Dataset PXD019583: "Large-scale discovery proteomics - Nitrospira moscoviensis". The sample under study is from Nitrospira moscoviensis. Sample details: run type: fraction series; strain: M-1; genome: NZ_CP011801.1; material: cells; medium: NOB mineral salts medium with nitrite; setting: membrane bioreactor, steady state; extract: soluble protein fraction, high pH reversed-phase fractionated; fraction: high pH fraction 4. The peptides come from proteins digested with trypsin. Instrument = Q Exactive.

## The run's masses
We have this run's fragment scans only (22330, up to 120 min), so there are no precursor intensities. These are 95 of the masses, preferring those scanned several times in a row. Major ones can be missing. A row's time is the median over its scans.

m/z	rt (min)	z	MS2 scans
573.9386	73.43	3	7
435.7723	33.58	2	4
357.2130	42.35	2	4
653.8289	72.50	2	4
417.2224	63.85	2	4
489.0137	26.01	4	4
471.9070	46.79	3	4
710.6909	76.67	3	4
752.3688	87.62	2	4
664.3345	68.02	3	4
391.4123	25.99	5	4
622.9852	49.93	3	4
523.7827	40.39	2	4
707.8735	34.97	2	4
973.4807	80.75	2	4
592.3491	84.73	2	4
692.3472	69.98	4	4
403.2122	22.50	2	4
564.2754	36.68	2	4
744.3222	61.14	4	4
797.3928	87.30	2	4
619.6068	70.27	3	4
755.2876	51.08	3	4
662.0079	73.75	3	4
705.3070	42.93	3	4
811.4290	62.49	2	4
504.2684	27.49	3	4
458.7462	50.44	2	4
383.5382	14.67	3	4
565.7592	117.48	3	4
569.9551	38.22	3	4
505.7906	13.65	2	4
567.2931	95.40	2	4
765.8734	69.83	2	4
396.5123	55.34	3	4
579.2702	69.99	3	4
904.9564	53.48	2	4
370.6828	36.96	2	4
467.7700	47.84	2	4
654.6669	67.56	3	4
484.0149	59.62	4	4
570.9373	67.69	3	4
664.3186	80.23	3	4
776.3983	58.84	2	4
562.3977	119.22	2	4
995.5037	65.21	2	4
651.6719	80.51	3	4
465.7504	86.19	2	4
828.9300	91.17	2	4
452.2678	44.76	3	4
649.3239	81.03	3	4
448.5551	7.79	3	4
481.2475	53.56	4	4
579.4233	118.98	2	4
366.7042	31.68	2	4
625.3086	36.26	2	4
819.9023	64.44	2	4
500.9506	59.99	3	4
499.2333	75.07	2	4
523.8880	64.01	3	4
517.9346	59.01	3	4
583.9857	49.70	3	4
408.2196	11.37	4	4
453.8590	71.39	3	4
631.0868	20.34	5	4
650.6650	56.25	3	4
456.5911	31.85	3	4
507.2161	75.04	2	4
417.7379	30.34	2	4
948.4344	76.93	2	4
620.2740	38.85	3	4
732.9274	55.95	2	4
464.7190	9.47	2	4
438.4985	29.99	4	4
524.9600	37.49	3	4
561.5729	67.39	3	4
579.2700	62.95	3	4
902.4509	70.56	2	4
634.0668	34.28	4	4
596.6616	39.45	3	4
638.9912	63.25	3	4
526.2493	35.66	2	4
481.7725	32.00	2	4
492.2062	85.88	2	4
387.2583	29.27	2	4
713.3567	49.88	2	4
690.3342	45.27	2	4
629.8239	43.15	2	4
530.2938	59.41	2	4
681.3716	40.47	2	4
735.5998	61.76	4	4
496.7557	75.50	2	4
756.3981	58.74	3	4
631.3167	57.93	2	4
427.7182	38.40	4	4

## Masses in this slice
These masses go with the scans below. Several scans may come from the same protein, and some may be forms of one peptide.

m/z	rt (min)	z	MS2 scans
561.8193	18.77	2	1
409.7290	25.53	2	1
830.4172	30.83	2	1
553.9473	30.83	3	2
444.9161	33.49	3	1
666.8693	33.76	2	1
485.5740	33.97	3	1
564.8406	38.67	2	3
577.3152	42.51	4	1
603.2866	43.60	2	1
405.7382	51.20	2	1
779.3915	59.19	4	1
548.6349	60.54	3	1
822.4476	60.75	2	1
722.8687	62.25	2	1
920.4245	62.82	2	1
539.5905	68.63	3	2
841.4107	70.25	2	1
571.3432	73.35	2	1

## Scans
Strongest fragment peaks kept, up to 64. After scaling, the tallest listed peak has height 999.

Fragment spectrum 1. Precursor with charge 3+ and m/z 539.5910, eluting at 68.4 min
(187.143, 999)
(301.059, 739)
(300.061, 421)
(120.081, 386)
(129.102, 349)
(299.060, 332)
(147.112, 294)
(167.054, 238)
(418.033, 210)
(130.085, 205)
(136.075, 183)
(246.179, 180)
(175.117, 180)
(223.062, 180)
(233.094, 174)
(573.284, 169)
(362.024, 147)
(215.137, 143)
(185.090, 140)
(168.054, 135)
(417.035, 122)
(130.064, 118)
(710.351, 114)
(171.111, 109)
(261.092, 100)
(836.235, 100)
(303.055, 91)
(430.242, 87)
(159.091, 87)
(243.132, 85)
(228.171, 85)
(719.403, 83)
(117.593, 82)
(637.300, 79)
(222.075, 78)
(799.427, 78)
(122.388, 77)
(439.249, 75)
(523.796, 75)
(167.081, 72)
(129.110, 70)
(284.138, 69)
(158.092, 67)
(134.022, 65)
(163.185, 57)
Annotated peaks:
  120.081 imm F
  129.102 y1-H2O
  130.085 y1-NH3
  147.112 y1
  187.143 a2
  215.137 b2
  228.171 y2-H2O
  246.179 y2
  573.284 y5
Peptide call: TLEMGDLFHPDDVK
Confidence: 90%
Source protein: Pup deamidase/depupylase (dop, A0A0K2G8D5)

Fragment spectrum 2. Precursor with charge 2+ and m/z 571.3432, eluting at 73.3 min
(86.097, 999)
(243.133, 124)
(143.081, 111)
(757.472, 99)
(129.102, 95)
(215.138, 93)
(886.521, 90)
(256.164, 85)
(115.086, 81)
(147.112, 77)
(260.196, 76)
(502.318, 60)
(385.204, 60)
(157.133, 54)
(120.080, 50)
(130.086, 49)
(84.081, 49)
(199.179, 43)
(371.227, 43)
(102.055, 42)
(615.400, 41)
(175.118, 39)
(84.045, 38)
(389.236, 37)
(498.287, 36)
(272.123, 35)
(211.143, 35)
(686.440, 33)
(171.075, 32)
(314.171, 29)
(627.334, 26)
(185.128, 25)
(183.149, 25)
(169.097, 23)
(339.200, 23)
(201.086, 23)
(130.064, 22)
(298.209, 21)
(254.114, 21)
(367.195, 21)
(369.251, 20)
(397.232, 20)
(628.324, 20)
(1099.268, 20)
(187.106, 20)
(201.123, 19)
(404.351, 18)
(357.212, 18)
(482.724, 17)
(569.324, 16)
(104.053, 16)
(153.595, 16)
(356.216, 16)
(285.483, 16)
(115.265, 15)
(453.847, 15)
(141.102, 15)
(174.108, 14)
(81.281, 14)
Annotated peaks:
  84.045 imm E-H2O
  84.081 imm K-NH3
  86.097 imm L/I
  102.055 imm E
  115.086 a2
  129.102 y1-H2O
  130.086 y1-NH3
  143.081 b2
  147.112 y1
  157.133 int. AI-CO
  185.128 int. AI
  201.086 int. EA
  215.138 int. IE-CO
  243.133 int. IE
  254.114 int. EAA-H2O
  256.164 b3
  260.196 y2
  272.123 int. EAA
  298.209 int. ALL
  314.171 int. AIE
  356.216 int. LLE
  357.212 a4
  367.195 b4-H2O
  371.227 y3-H2O
  385.204 b4
  389.236 y3
  502.318 y4
  615.400 y5
  686.440 y6
  757.472 y7
  886.521 y8
Peptide call: AAIEAALLELK
Confidence: 99%
Source protein: acylphosphatase (NITMOv2_1140, A0A0K2G9C2)

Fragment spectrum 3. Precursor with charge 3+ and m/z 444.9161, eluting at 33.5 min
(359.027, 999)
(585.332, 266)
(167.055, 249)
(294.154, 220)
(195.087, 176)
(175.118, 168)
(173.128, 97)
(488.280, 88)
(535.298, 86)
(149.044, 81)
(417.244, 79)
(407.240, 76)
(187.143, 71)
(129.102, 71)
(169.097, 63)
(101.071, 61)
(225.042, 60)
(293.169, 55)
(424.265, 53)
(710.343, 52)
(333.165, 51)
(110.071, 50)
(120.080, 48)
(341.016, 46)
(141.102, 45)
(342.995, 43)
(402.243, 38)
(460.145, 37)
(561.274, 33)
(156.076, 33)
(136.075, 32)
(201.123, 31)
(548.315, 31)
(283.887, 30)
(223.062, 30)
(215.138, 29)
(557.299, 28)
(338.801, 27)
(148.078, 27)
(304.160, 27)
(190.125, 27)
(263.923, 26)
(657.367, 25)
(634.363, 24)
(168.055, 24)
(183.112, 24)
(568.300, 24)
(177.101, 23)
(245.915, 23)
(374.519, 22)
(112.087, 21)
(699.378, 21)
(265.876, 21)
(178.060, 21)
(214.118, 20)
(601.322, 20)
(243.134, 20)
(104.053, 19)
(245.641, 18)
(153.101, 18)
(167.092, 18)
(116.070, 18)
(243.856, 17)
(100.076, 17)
Annotated peaks:
  101.071 imm Q
  110.071 imm H
  112.087 imm R-NH3
  167.092 a2
  175.118 y1
  195.087 b2
  293.169 y5^2
  294.154 b3
  304.160 y2
  407.240 b4
  417.244 y3
  488.280 y4
  535.298 b5
  568.300 y5-NH3
  585.332 y5
  634.363 b6
  699.378 y6
Peptide call: GHVLQVNPALER
Confidence: 99%
Source protein: histidine kinase (NITMOv2_0714, A0A0K2G890)

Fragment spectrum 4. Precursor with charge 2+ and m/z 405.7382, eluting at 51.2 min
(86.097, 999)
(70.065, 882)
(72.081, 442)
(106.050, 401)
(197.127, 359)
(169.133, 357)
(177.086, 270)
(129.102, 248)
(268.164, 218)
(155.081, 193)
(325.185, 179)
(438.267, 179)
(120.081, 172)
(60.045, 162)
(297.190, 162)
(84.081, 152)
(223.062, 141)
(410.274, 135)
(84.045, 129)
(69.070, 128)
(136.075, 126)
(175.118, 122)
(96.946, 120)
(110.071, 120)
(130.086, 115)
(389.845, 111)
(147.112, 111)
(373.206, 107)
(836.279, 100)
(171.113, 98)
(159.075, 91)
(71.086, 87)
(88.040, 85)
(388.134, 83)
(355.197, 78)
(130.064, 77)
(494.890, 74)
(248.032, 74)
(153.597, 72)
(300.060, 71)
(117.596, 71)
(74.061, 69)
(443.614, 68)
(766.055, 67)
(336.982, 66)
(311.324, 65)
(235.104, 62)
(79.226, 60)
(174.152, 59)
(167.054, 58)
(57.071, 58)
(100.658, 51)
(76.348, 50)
Annotated peaks:
  60.045 imm S
  70.065 imm P
  72.081 imm V
  86.097 imm L/I
  88.040 y1-H2O
  106.050 y1
  155.081 int. GP
  159.075 y2-H2O
  169.133 int. PV-CO
  171.113 b2
  177.086 y2
  197.127 int. PV
  268.164 b3
  297.190 a4
  325.185 b4
  355.197 y4-H2O
  373.206 y4
  410.274 a5
  438.267 b5
Peptide call: LGPGIPVAS
Confidence: 99%
Source protein: EVE domain-containing protein (NITMOv2_1337, A0A0K2G9Z4)

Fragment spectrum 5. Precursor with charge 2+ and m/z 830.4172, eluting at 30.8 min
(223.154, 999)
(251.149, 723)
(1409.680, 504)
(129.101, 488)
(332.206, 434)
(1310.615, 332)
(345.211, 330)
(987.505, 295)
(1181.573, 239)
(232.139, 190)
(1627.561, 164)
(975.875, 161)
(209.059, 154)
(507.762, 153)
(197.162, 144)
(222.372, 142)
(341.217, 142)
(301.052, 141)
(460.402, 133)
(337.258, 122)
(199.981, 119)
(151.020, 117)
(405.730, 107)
Annotated peaks:
  223.154 a2
  232.139 y2
  251.149 b2
  332.206 b3-H2O
  507.762 b10^2
  987.505 y9
  1181.573 y11
  1310.615 y12
  1409.680 y13
Peptide call: HIVEGHGGQVWVEGR
Confidence: 90%
Source protein: histidine kinase (NITMOv2_0714, A0A0K2G890)

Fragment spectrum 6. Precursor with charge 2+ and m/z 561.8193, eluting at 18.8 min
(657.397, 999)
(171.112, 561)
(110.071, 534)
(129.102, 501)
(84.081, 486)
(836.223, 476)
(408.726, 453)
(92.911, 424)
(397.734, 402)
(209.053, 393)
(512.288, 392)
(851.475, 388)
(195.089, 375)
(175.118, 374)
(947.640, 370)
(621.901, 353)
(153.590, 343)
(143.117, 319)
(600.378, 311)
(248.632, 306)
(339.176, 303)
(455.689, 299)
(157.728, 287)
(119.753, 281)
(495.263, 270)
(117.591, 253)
Annotated peaks:
  110.071 imm H
  143.117 a2
  171.112 b2
  175.118 y1
  397.734 y8^2
  512.288 y11^2
  600.378 y6
  657.397 y7
  851.475 y9
Peptide call: VATGHGLVGGVR
Confidence: 99%
Source protein: acylphosphatase (NITMOv2_1140, A0A0K2G9C2)

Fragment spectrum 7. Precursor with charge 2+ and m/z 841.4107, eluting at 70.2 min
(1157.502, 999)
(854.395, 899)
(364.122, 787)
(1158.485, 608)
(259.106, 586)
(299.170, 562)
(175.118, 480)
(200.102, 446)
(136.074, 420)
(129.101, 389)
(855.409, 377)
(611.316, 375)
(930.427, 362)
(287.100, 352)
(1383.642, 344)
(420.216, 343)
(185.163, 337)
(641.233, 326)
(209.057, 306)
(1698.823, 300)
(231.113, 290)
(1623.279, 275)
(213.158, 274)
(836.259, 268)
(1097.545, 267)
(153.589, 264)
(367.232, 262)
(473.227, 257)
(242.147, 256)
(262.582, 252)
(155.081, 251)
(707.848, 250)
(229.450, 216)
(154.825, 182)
Annotated peaks:
  136.074 imm Y
  175.118 y1
  200.102 b2
  299.170 b3
  420.216 y4
  854.395 y8
  1383.642 y13
Peptide call: QAVLLGMDGVYDTSGR
Confidence: 90%
Source protein: Putative Amidohydrolase (NITMOv2_1071, A0A0K2GA91)

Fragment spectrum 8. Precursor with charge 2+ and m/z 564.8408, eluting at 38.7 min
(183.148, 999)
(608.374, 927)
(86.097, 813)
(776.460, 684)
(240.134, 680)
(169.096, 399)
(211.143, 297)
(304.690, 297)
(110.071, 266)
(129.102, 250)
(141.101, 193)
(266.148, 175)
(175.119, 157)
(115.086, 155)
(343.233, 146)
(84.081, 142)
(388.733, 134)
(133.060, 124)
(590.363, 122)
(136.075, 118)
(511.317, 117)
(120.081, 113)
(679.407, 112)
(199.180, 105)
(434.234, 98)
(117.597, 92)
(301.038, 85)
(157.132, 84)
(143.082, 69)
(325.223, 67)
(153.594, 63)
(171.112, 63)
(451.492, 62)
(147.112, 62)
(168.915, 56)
Annotated peaks:
  84.081 imm K-NH3
  86.097 imm L/I
  115.086 a2
  129.102 y1-H2O
  141.101 int. AP-CO
  143.082 b2
  147.112 y1
  169.096 int. AP
  183.148 int. PI-CO
  211.143 int. PI
  240.134 b3
  266.148 int. PAP
  304.690 y6^2
  325.223 y3-H2O
  343.233 y3
  388.733 y8^2
  434.234 int. PAPPA
  511.317 y5
  608.374 y6
  679.407 y7
  776.460 y8
Peptide call: AAPIPAPPAPVK
Confidence: 99%
Source protein: TonB protein (NITMOv2_3698, A0A0K2GGK2)

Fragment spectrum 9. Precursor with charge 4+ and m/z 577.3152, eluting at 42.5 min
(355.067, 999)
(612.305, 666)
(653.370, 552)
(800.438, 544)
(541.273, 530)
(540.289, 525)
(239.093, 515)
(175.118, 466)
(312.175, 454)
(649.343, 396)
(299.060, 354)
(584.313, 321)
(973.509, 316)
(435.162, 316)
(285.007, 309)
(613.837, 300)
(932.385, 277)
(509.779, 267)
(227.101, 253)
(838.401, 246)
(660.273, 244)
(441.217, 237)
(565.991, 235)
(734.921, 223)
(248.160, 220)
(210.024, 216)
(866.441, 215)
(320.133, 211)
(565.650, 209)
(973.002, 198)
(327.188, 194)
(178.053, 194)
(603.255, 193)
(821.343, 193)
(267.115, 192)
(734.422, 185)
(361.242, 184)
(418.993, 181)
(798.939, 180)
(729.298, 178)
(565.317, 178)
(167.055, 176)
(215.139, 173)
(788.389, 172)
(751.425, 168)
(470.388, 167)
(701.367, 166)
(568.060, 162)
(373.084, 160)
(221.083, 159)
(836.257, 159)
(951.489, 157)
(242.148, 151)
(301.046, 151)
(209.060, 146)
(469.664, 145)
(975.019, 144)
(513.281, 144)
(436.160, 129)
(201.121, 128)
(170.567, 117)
Annotated peaks:
  248.160 y2
  361.242 y3
  540.289 b10^2
  541.273 b5
  565.317 y10^2
  584.313 a6
  612.305 b6
  613.837 y11^2
  734.422 y13^2
  734.921 y13^2 isotope
  798.939 y14^2
  838.401 b8
  951.489 b9
  973.002 b18^2
  973.509 y9
Peptide call: ERPSAAPELKPRPSLAEDLTK isolated at M+1
Confidence: 99%
Source protein: TonB protein (NITMOv2_3698, A0A0K2GGK2)

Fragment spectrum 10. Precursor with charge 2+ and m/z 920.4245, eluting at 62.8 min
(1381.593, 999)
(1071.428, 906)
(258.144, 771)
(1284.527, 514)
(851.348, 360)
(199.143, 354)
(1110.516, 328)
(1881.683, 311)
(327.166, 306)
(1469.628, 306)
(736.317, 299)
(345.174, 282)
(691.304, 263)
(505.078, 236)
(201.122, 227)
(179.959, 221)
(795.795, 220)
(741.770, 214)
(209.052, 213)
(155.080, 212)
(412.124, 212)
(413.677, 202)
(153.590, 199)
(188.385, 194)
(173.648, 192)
Annotated peaks:
  155.080 int. PG
  201.122 int. IS
  258.144 b3
  691.304 y13^2
  736.317 y6
  851.348 y7
  1071.428 y9
  1284.527 y12
  1381.593 y13
Peptide call: SGIISPGGVGYDVNC[+57.0215]GMR isolated at M+1
Confidence: 80%
Also possible: SGISIPGGVGYDVNC[+57.0215]GMR isolated at M+1 - 5%
Two adjacent residues could be the other way round.
Source protein: tRNA-splicing ligase RtcB (rtcB, A0A0K2GFB1), if the peptide is right

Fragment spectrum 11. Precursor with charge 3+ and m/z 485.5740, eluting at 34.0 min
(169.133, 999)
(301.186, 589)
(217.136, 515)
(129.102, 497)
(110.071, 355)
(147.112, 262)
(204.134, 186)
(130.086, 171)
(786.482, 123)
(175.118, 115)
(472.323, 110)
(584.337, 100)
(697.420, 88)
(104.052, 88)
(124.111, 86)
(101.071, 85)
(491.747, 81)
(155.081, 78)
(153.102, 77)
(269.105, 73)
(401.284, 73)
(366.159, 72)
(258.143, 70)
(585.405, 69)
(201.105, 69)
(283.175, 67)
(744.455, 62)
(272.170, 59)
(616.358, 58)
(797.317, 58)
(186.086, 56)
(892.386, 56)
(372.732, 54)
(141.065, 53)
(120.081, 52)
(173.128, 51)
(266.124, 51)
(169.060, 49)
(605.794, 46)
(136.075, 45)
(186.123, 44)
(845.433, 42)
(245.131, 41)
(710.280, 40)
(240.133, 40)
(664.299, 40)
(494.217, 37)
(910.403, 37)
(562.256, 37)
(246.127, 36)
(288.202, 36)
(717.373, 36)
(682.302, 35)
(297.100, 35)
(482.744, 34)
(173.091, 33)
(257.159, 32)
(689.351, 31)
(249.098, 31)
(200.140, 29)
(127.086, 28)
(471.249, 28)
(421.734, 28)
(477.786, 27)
Annotated peaks: no assignments
Peptide call: no confident match

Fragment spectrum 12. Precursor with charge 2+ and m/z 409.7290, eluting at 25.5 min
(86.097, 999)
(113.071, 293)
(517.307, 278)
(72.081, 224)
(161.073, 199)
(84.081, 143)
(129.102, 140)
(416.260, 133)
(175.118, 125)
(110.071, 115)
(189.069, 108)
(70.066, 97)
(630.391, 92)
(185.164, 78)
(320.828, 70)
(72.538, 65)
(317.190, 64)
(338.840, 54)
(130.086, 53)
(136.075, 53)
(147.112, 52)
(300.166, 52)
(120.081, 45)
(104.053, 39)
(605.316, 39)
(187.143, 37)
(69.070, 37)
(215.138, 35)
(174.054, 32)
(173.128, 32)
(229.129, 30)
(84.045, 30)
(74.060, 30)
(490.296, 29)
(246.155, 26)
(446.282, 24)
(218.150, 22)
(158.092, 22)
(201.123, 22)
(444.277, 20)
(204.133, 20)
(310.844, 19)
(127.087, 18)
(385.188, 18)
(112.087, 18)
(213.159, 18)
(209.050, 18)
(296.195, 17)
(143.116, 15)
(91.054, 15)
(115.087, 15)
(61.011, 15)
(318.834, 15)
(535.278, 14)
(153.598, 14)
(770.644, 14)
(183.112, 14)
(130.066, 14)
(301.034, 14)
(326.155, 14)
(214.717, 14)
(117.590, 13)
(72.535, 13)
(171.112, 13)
Annotated peaks:
  72.081 imm V
  74.060 imm T
  86.097 imm L/I
  104.053 imm M
  112.087 imm R-NH3
  143.116 int. VA-CO
  158.092 y1-NH3
  161.073 a2
  171.112 int. VA
  173.128 int. TV-CO
  175.118 y1
  183.112 int. TV-H2O
  187.143 int. IT-CO
  189.069 b2
  201.123 int. TV
  215.138 int. IT
  229.129 y2-NH3
  246.155 y2
  300.166 y3-NH3
  317.190 y3
  385.188 b4-H2O
  416.260 y4
  517.307 y5
  630.391 y6
Peptide call: GMITVAAR
Confidence: 99%
Source protein: histidine kinase (NITMOv2_0714, A0A0K2G890)

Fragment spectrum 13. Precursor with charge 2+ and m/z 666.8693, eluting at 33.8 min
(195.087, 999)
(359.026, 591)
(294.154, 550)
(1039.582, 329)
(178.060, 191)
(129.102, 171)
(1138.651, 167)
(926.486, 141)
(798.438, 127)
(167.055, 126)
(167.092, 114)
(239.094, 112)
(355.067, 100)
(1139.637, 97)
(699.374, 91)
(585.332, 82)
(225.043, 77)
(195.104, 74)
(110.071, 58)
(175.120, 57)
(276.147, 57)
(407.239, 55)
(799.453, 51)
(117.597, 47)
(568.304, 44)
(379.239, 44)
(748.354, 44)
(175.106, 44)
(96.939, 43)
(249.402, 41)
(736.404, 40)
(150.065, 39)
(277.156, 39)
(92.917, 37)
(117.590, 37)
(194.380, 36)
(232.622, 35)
The same neutral mass as scan 3, at another charge and at about the same time. Recurring here: scan 3's b2, b3, b4, y1, y5 and y6.
Annotated peaks:
  110.071 imm H
  167.092 a2
  175.120 y1
  195.087 b2
  276.147 b3-H2O
  294.154 b3
  407.239 b4
  568.304 y5-NH3
  585.332 y5
  699.374 y6
  798.438 y7
  1039.582 y9
  1138.651 y10
Peptide call: GHVLQVNPALER
Confidence: 99%
Source protein: histidine kinase (NITMOv2_0714, A0A0K2G890)

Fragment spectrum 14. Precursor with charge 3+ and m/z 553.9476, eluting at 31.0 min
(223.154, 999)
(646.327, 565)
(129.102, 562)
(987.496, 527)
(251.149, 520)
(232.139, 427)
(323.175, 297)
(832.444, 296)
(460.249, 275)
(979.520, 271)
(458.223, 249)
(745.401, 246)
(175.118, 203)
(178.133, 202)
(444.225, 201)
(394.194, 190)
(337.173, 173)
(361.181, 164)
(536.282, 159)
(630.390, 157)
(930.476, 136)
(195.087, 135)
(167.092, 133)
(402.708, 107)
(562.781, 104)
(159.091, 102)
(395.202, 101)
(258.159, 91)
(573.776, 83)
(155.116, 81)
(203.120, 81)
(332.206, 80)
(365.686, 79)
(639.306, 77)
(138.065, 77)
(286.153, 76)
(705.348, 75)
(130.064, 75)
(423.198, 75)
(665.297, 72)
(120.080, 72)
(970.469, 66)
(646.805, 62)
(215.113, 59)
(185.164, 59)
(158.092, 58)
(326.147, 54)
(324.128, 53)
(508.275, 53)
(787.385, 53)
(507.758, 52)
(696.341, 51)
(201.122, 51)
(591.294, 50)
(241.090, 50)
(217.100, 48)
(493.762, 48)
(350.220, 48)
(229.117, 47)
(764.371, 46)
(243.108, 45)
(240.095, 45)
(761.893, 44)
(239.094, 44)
Same neutral mass as scan 5, at another charge and at about the same time. The peaks in common include that scan's b2, b10^2, y2 and y9.
Annotated peaks:
  158.092 y1-NH3
  159.091 imm W
  167.092 int. GH-CO
  175.118 y1
  195.087 int. GH
  201.122 int. VE-CO
  215.113 y2-NH3
  223.154 a2
  229.117 int. VE
  232.139 y2
  243.108 int. GGQ
  251.149 b2
  258.159 int. VW-CO
  286.153 int. VW
  324.128 int. EGH
  332.206 b3-H2O
  337.173 b6^2
  350.220 b3
  361.181 y3
  365.686 b7^2
  394.194 b8^2
  423.198 int. VEGH
  458.223 b9^2
  460.249 y4
  507.758 b10^2
  536.282 b5
  562.781 y10^2
  591.294 y11^2
  646.327 y5
  646.805 y12-H2O^2
  696.341 y13-H2O^2
  705.348 y13^2
  745.401 y6
  761.893 y14^2
  787.385 b8
  930.476 y8
  970.469 y9-NH3
  987.496 y9
Peptide call: HIVEGHGGQVWVEGR
Confidence: 99%
Source protein: histidine kinase (NITMOv2_0714, A0A0K2G890)

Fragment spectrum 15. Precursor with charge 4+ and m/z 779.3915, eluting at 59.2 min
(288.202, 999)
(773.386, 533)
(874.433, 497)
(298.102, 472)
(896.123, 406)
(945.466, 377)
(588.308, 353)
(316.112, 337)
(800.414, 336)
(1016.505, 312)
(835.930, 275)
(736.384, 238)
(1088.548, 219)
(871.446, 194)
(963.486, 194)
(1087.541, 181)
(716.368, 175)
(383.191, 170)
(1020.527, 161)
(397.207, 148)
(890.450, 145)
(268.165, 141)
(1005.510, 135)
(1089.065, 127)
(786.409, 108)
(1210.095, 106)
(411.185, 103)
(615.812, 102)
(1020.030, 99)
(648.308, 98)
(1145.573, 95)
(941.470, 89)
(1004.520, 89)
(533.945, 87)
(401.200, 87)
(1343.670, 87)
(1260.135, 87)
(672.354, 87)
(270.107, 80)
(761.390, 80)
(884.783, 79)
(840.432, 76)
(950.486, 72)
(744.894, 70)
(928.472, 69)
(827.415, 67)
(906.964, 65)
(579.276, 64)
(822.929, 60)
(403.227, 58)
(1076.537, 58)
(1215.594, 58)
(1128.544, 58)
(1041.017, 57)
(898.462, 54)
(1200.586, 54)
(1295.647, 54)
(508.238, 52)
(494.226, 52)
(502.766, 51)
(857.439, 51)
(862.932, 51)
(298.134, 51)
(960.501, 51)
Annotated peaks:
  268.165 int. PAV
  288.202 y2
  298.102 b3-H2O
  316.112 b3
  397.207 int. ADLP
  403.227 y3
  411.185 b4-H2O
  508.238 b5-H2O
  579.276 b6-H2O
  588.308 y5
  648.308 int. PAVENH
  716.368 y6
  773.386 y7
  874.433 y8
  896.123 y25^3
  941.470 b17-H2O^2
  945.466 y9
  950.486 b17^2
  963.486 y18^2
  1005.510 b18-H2O^2
  1016.505 y10
  1020.030 y19^2
  1020.527 y19^2 isotope
  1041.017 b19-H2O^2
  1076.537 b20-H2O^2
  1087.541 y11
  1088.548 y20^2
  1145.573 y21^2
  1210.095 y22^2
  1215.594 y12
  1343.670 y13
Peptide call: EADLPAVENHLSRPEIQQAAATGQGQDIR
Confidence: 99%
Source protein: histidine kinase (NITMOv2_0714, A0A0K2G890)

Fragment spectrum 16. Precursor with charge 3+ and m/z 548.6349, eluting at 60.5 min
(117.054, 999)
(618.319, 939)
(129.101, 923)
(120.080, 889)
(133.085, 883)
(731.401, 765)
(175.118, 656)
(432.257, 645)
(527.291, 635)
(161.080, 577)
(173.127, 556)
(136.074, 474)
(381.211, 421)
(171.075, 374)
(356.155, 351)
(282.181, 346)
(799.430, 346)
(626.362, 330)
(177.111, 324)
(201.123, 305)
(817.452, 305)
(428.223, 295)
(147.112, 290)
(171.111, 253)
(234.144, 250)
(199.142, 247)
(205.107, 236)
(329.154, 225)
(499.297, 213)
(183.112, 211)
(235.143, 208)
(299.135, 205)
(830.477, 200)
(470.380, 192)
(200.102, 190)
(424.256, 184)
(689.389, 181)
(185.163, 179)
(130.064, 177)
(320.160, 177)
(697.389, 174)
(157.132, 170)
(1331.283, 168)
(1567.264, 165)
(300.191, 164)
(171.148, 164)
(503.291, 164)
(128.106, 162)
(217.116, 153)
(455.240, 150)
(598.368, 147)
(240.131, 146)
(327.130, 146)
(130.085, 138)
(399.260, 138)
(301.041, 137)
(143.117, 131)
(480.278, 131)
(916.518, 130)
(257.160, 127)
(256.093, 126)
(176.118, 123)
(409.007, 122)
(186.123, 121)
Annotated peaks:
  173.127 a2
  175.118 y1
  183.112 b2-H2O
  201.123 b2
  257.160 y2-NH3
  282.181 b3-H2O
  300.191 b3
  399.260 b4
  432.257 y4
  618.319 y6
  731.401 y7
  830.477 y8
Peptide call: VTVVAADGTVLADSAVR
Confidence: 98%
Source protein: histidine kinase (NITMOv2_0714, A0A0K2G890)

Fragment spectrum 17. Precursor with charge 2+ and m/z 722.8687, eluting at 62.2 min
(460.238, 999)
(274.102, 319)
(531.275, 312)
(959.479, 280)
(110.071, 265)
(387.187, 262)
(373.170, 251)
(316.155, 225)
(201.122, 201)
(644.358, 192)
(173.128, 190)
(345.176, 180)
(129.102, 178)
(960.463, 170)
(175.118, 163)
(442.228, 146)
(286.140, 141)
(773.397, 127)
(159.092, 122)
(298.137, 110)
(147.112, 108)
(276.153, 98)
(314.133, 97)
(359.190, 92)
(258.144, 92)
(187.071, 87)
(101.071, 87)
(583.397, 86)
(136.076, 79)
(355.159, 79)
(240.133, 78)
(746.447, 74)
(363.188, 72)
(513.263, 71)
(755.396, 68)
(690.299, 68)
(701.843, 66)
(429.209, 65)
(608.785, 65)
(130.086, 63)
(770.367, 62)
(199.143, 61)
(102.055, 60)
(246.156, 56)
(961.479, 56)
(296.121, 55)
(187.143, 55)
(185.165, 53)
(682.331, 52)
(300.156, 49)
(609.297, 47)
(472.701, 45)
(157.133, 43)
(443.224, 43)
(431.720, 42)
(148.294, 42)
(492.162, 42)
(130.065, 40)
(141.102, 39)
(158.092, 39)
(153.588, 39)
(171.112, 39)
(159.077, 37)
Annotated peaks:
  102.055 imm E
  129.102 y1-H2O
  130.086 y1-NH3
  147.112 y1
  159.077 int. DA-CO
  159.092 imm W
  171.112 int. AV
  173.128 a2
  187.071 int. DA
  201.122 b2
  258.144 y2-H2O
  274.102 int. SDA
  276.153 y2
  286.140 int. DAV
  296.121 int. PSE-H2O
  298.137 b3-H2O
  314.133 int. PSE
  345.176 y3-H2O
  359.190 a4
  363.188 y3
  373.170 int. SDAV
  387.187 b4
  429.209 int. WEI
  442.228 y4-H2O
  460.238 y4
  513.263 y5-H2O
  531.275 y5
  644.358 y6
  755.396 y7-H2O
  773.397 y7
  959.479 y8
Peptide call: ISDAVWEIAPSEK
Confidence: 99%
Source protein: tRNA-splicing ligase RtcB (rtcB, A0A0K2GFB1)

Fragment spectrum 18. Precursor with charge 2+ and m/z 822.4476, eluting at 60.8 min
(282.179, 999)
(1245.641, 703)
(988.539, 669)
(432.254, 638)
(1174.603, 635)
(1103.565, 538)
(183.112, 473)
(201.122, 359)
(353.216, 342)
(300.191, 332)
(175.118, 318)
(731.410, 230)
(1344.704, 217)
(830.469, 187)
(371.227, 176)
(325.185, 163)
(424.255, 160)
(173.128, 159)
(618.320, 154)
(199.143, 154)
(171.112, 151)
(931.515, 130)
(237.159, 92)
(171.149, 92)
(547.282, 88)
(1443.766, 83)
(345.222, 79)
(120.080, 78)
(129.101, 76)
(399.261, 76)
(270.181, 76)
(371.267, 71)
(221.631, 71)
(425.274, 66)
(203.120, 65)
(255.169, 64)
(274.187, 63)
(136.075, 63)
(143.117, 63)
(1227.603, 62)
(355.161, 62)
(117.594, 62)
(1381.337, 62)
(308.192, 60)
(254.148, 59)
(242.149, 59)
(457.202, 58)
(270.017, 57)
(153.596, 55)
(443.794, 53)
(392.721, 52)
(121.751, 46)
The same neutral mass as scan 16, in a different charge state and at about the same time. The peaks in common include that scan's b2, b3, b4, y1, y4, y6, y7 and y8.
Annotated peaks:
  143.117 int. VA-CO
  171.112 int. VA
  171.149 int. VV-CO
  173.128 a2
  175.118 y1
  183.112 b2-H2O
  199.143 int. VV
  201.122 b2
  242.149 int. VAA
  270.181 int. VVA
  274.187 y2
  282.179 b3-H2O
  300.191 b3
  345.222 y3
  371.227 int. TVVA
  371.267 a4
  399.261 b4
  432.254 y4
  547.282 y5
  618.320 y6
  731.410 y7
  830.469 y8
  931.515 y9
  988.539 y10
  1103.565 y11
  1174.603 y12
  1245.641 y13
  1344.704 y14
  1443.766 y15
Peptide call: VTVVAADGTVLADSAVR
Confidence: 99%
Source protein: histidine kinase (NITMOv2_0714, A0A0K2G890)

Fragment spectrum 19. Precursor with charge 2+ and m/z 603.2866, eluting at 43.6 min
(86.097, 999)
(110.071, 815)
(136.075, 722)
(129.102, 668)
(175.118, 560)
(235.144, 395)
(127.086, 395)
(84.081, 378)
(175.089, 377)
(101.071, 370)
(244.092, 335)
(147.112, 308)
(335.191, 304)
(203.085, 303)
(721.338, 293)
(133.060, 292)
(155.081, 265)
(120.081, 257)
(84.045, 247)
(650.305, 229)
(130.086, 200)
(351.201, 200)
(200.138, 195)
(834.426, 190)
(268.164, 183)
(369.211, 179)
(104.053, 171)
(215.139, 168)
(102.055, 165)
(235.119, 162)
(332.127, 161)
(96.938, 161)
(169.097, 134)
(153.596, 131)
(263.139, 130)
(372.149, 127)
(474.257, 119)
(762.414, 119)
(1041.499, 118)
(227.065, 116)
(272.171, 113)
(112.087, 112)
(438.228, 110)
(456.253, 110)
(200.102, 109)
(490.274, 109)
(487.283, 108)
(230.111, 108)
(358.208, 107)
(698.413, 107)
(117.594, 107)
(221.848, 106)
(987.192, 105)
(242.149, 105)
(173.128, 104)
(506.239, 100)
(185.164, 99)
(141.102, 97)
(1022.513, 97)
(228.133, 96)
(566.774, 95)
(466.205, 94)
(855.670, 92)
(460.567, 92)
Annotated peaks:
  84.045 imm Q-NH3
  86.097 imm L/I
  101.071 imm Q
  112.087 imm R-NH3
  120.081 imm F
  175.118 y1
  227.065 b2-NH3
  244.092 b2
  372.149 b3
  490.274 y4
  650.305 y5
  721.338 y6
  834.426 y7
Peptide call: DQQLAC[+57.0215]APFR
Confidence: 99%
Source protein: tRNA-splicing ligase RtcB (rtcB, A0A0K2GFB1)

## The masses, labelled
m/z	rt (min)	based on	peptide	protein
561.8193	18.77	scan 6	VATGHGLVGGVR	acylphosphatase (A0A0K2G9C2)
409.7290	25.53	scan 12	GMITVAAR	histidine kinase (A0A0K2G890)
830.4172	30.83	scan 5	HIVEGHGGQVWVEGR	histidine kinase (A0A0K2G890)
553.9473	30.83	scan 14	HIVEGHGGQVWVEGR	histidine kinase (A0A0K2G890)
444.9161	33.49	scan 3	GHVLQVNPALER	histidine kinase (A0A0K2G890)
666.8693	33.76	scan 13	GHVLQVNPALER	histidine kinase (A0A0K2G890)
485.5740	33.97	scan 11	unknown	-
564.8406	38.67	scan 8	AAPIPAPPAPVK	TonB protein (A0A0K2GGK2)
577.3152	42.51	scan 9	ERPSAAPELKPRPSLAEDLTK isolated at M+1	TonB protein (A0A0K2GGK2)
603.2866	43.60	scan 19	DQQLAC[+57.0215]APFR	rtcB
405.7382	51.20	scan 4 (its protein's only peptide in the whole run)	LGPGIPVAS	EVE domain-containing protein (A0A0K2G9Z4) (rests on one peptide)
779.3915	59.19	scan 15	EADLPAVENHLSRPEIQQAAATGQGQDIR	histidine kinase (A0A0K2G890)
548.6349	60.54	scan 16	VTVVAADGTVLADSAVR	histidine kinase (A0A0K2G890)
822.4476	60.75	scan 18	VTVVAADGTVLADSAVR	histidine kinase (A0A0K2G890)
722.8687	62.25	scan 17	ISDAVWEIAPSEK	rtcB
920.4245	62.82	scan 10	SGIISPGGVGYDVNC[+57.0215]GMR isolated at M+1 (uncertain)	rtcB, if the peptide is right
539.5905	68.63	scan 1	TLEMGDLFHPDDVK	dop
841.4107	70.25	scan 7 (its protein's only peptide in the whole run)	QAVLLGMDGVYDTSGR	Putative Amidohydrolase (A0A0K2GA91) (rests on one peptide)
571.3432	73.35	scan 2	AAIEAALLELK	acylphosphatase (A0A0K2G9C2)

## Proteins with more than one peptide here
- Scans 2 and 6: 2 peptides of acylphosphatase (NITMOv2_1140, A0A0K2G9C2). These scans cover residues 42-53 and 69-79 of its 116 residues.
- Scans 3, 5, 12, 13, 14, 15, 16 and 18: 5 peptides of histidine kinase (NITMOv2_0714, A0A0K2G890). These scans cover residues 85-130, 276-287, 507-514 and 575-589 of its 618 residues.
- Scans 8 and 9: 2 peptides of TonB protein (NITMOv2_3698, A0A0K2GGK2). These scans cover residues 93-104 and 181-201 of its 350 residues.
- Scans 17 and 19: 2 peptides of tRNA-splicing ligase RtcB (rtcB, A0A0K2GFB1). These scans cover residues 12-24 and 272-281 of its 483 residues. Scan 10 may belong here too.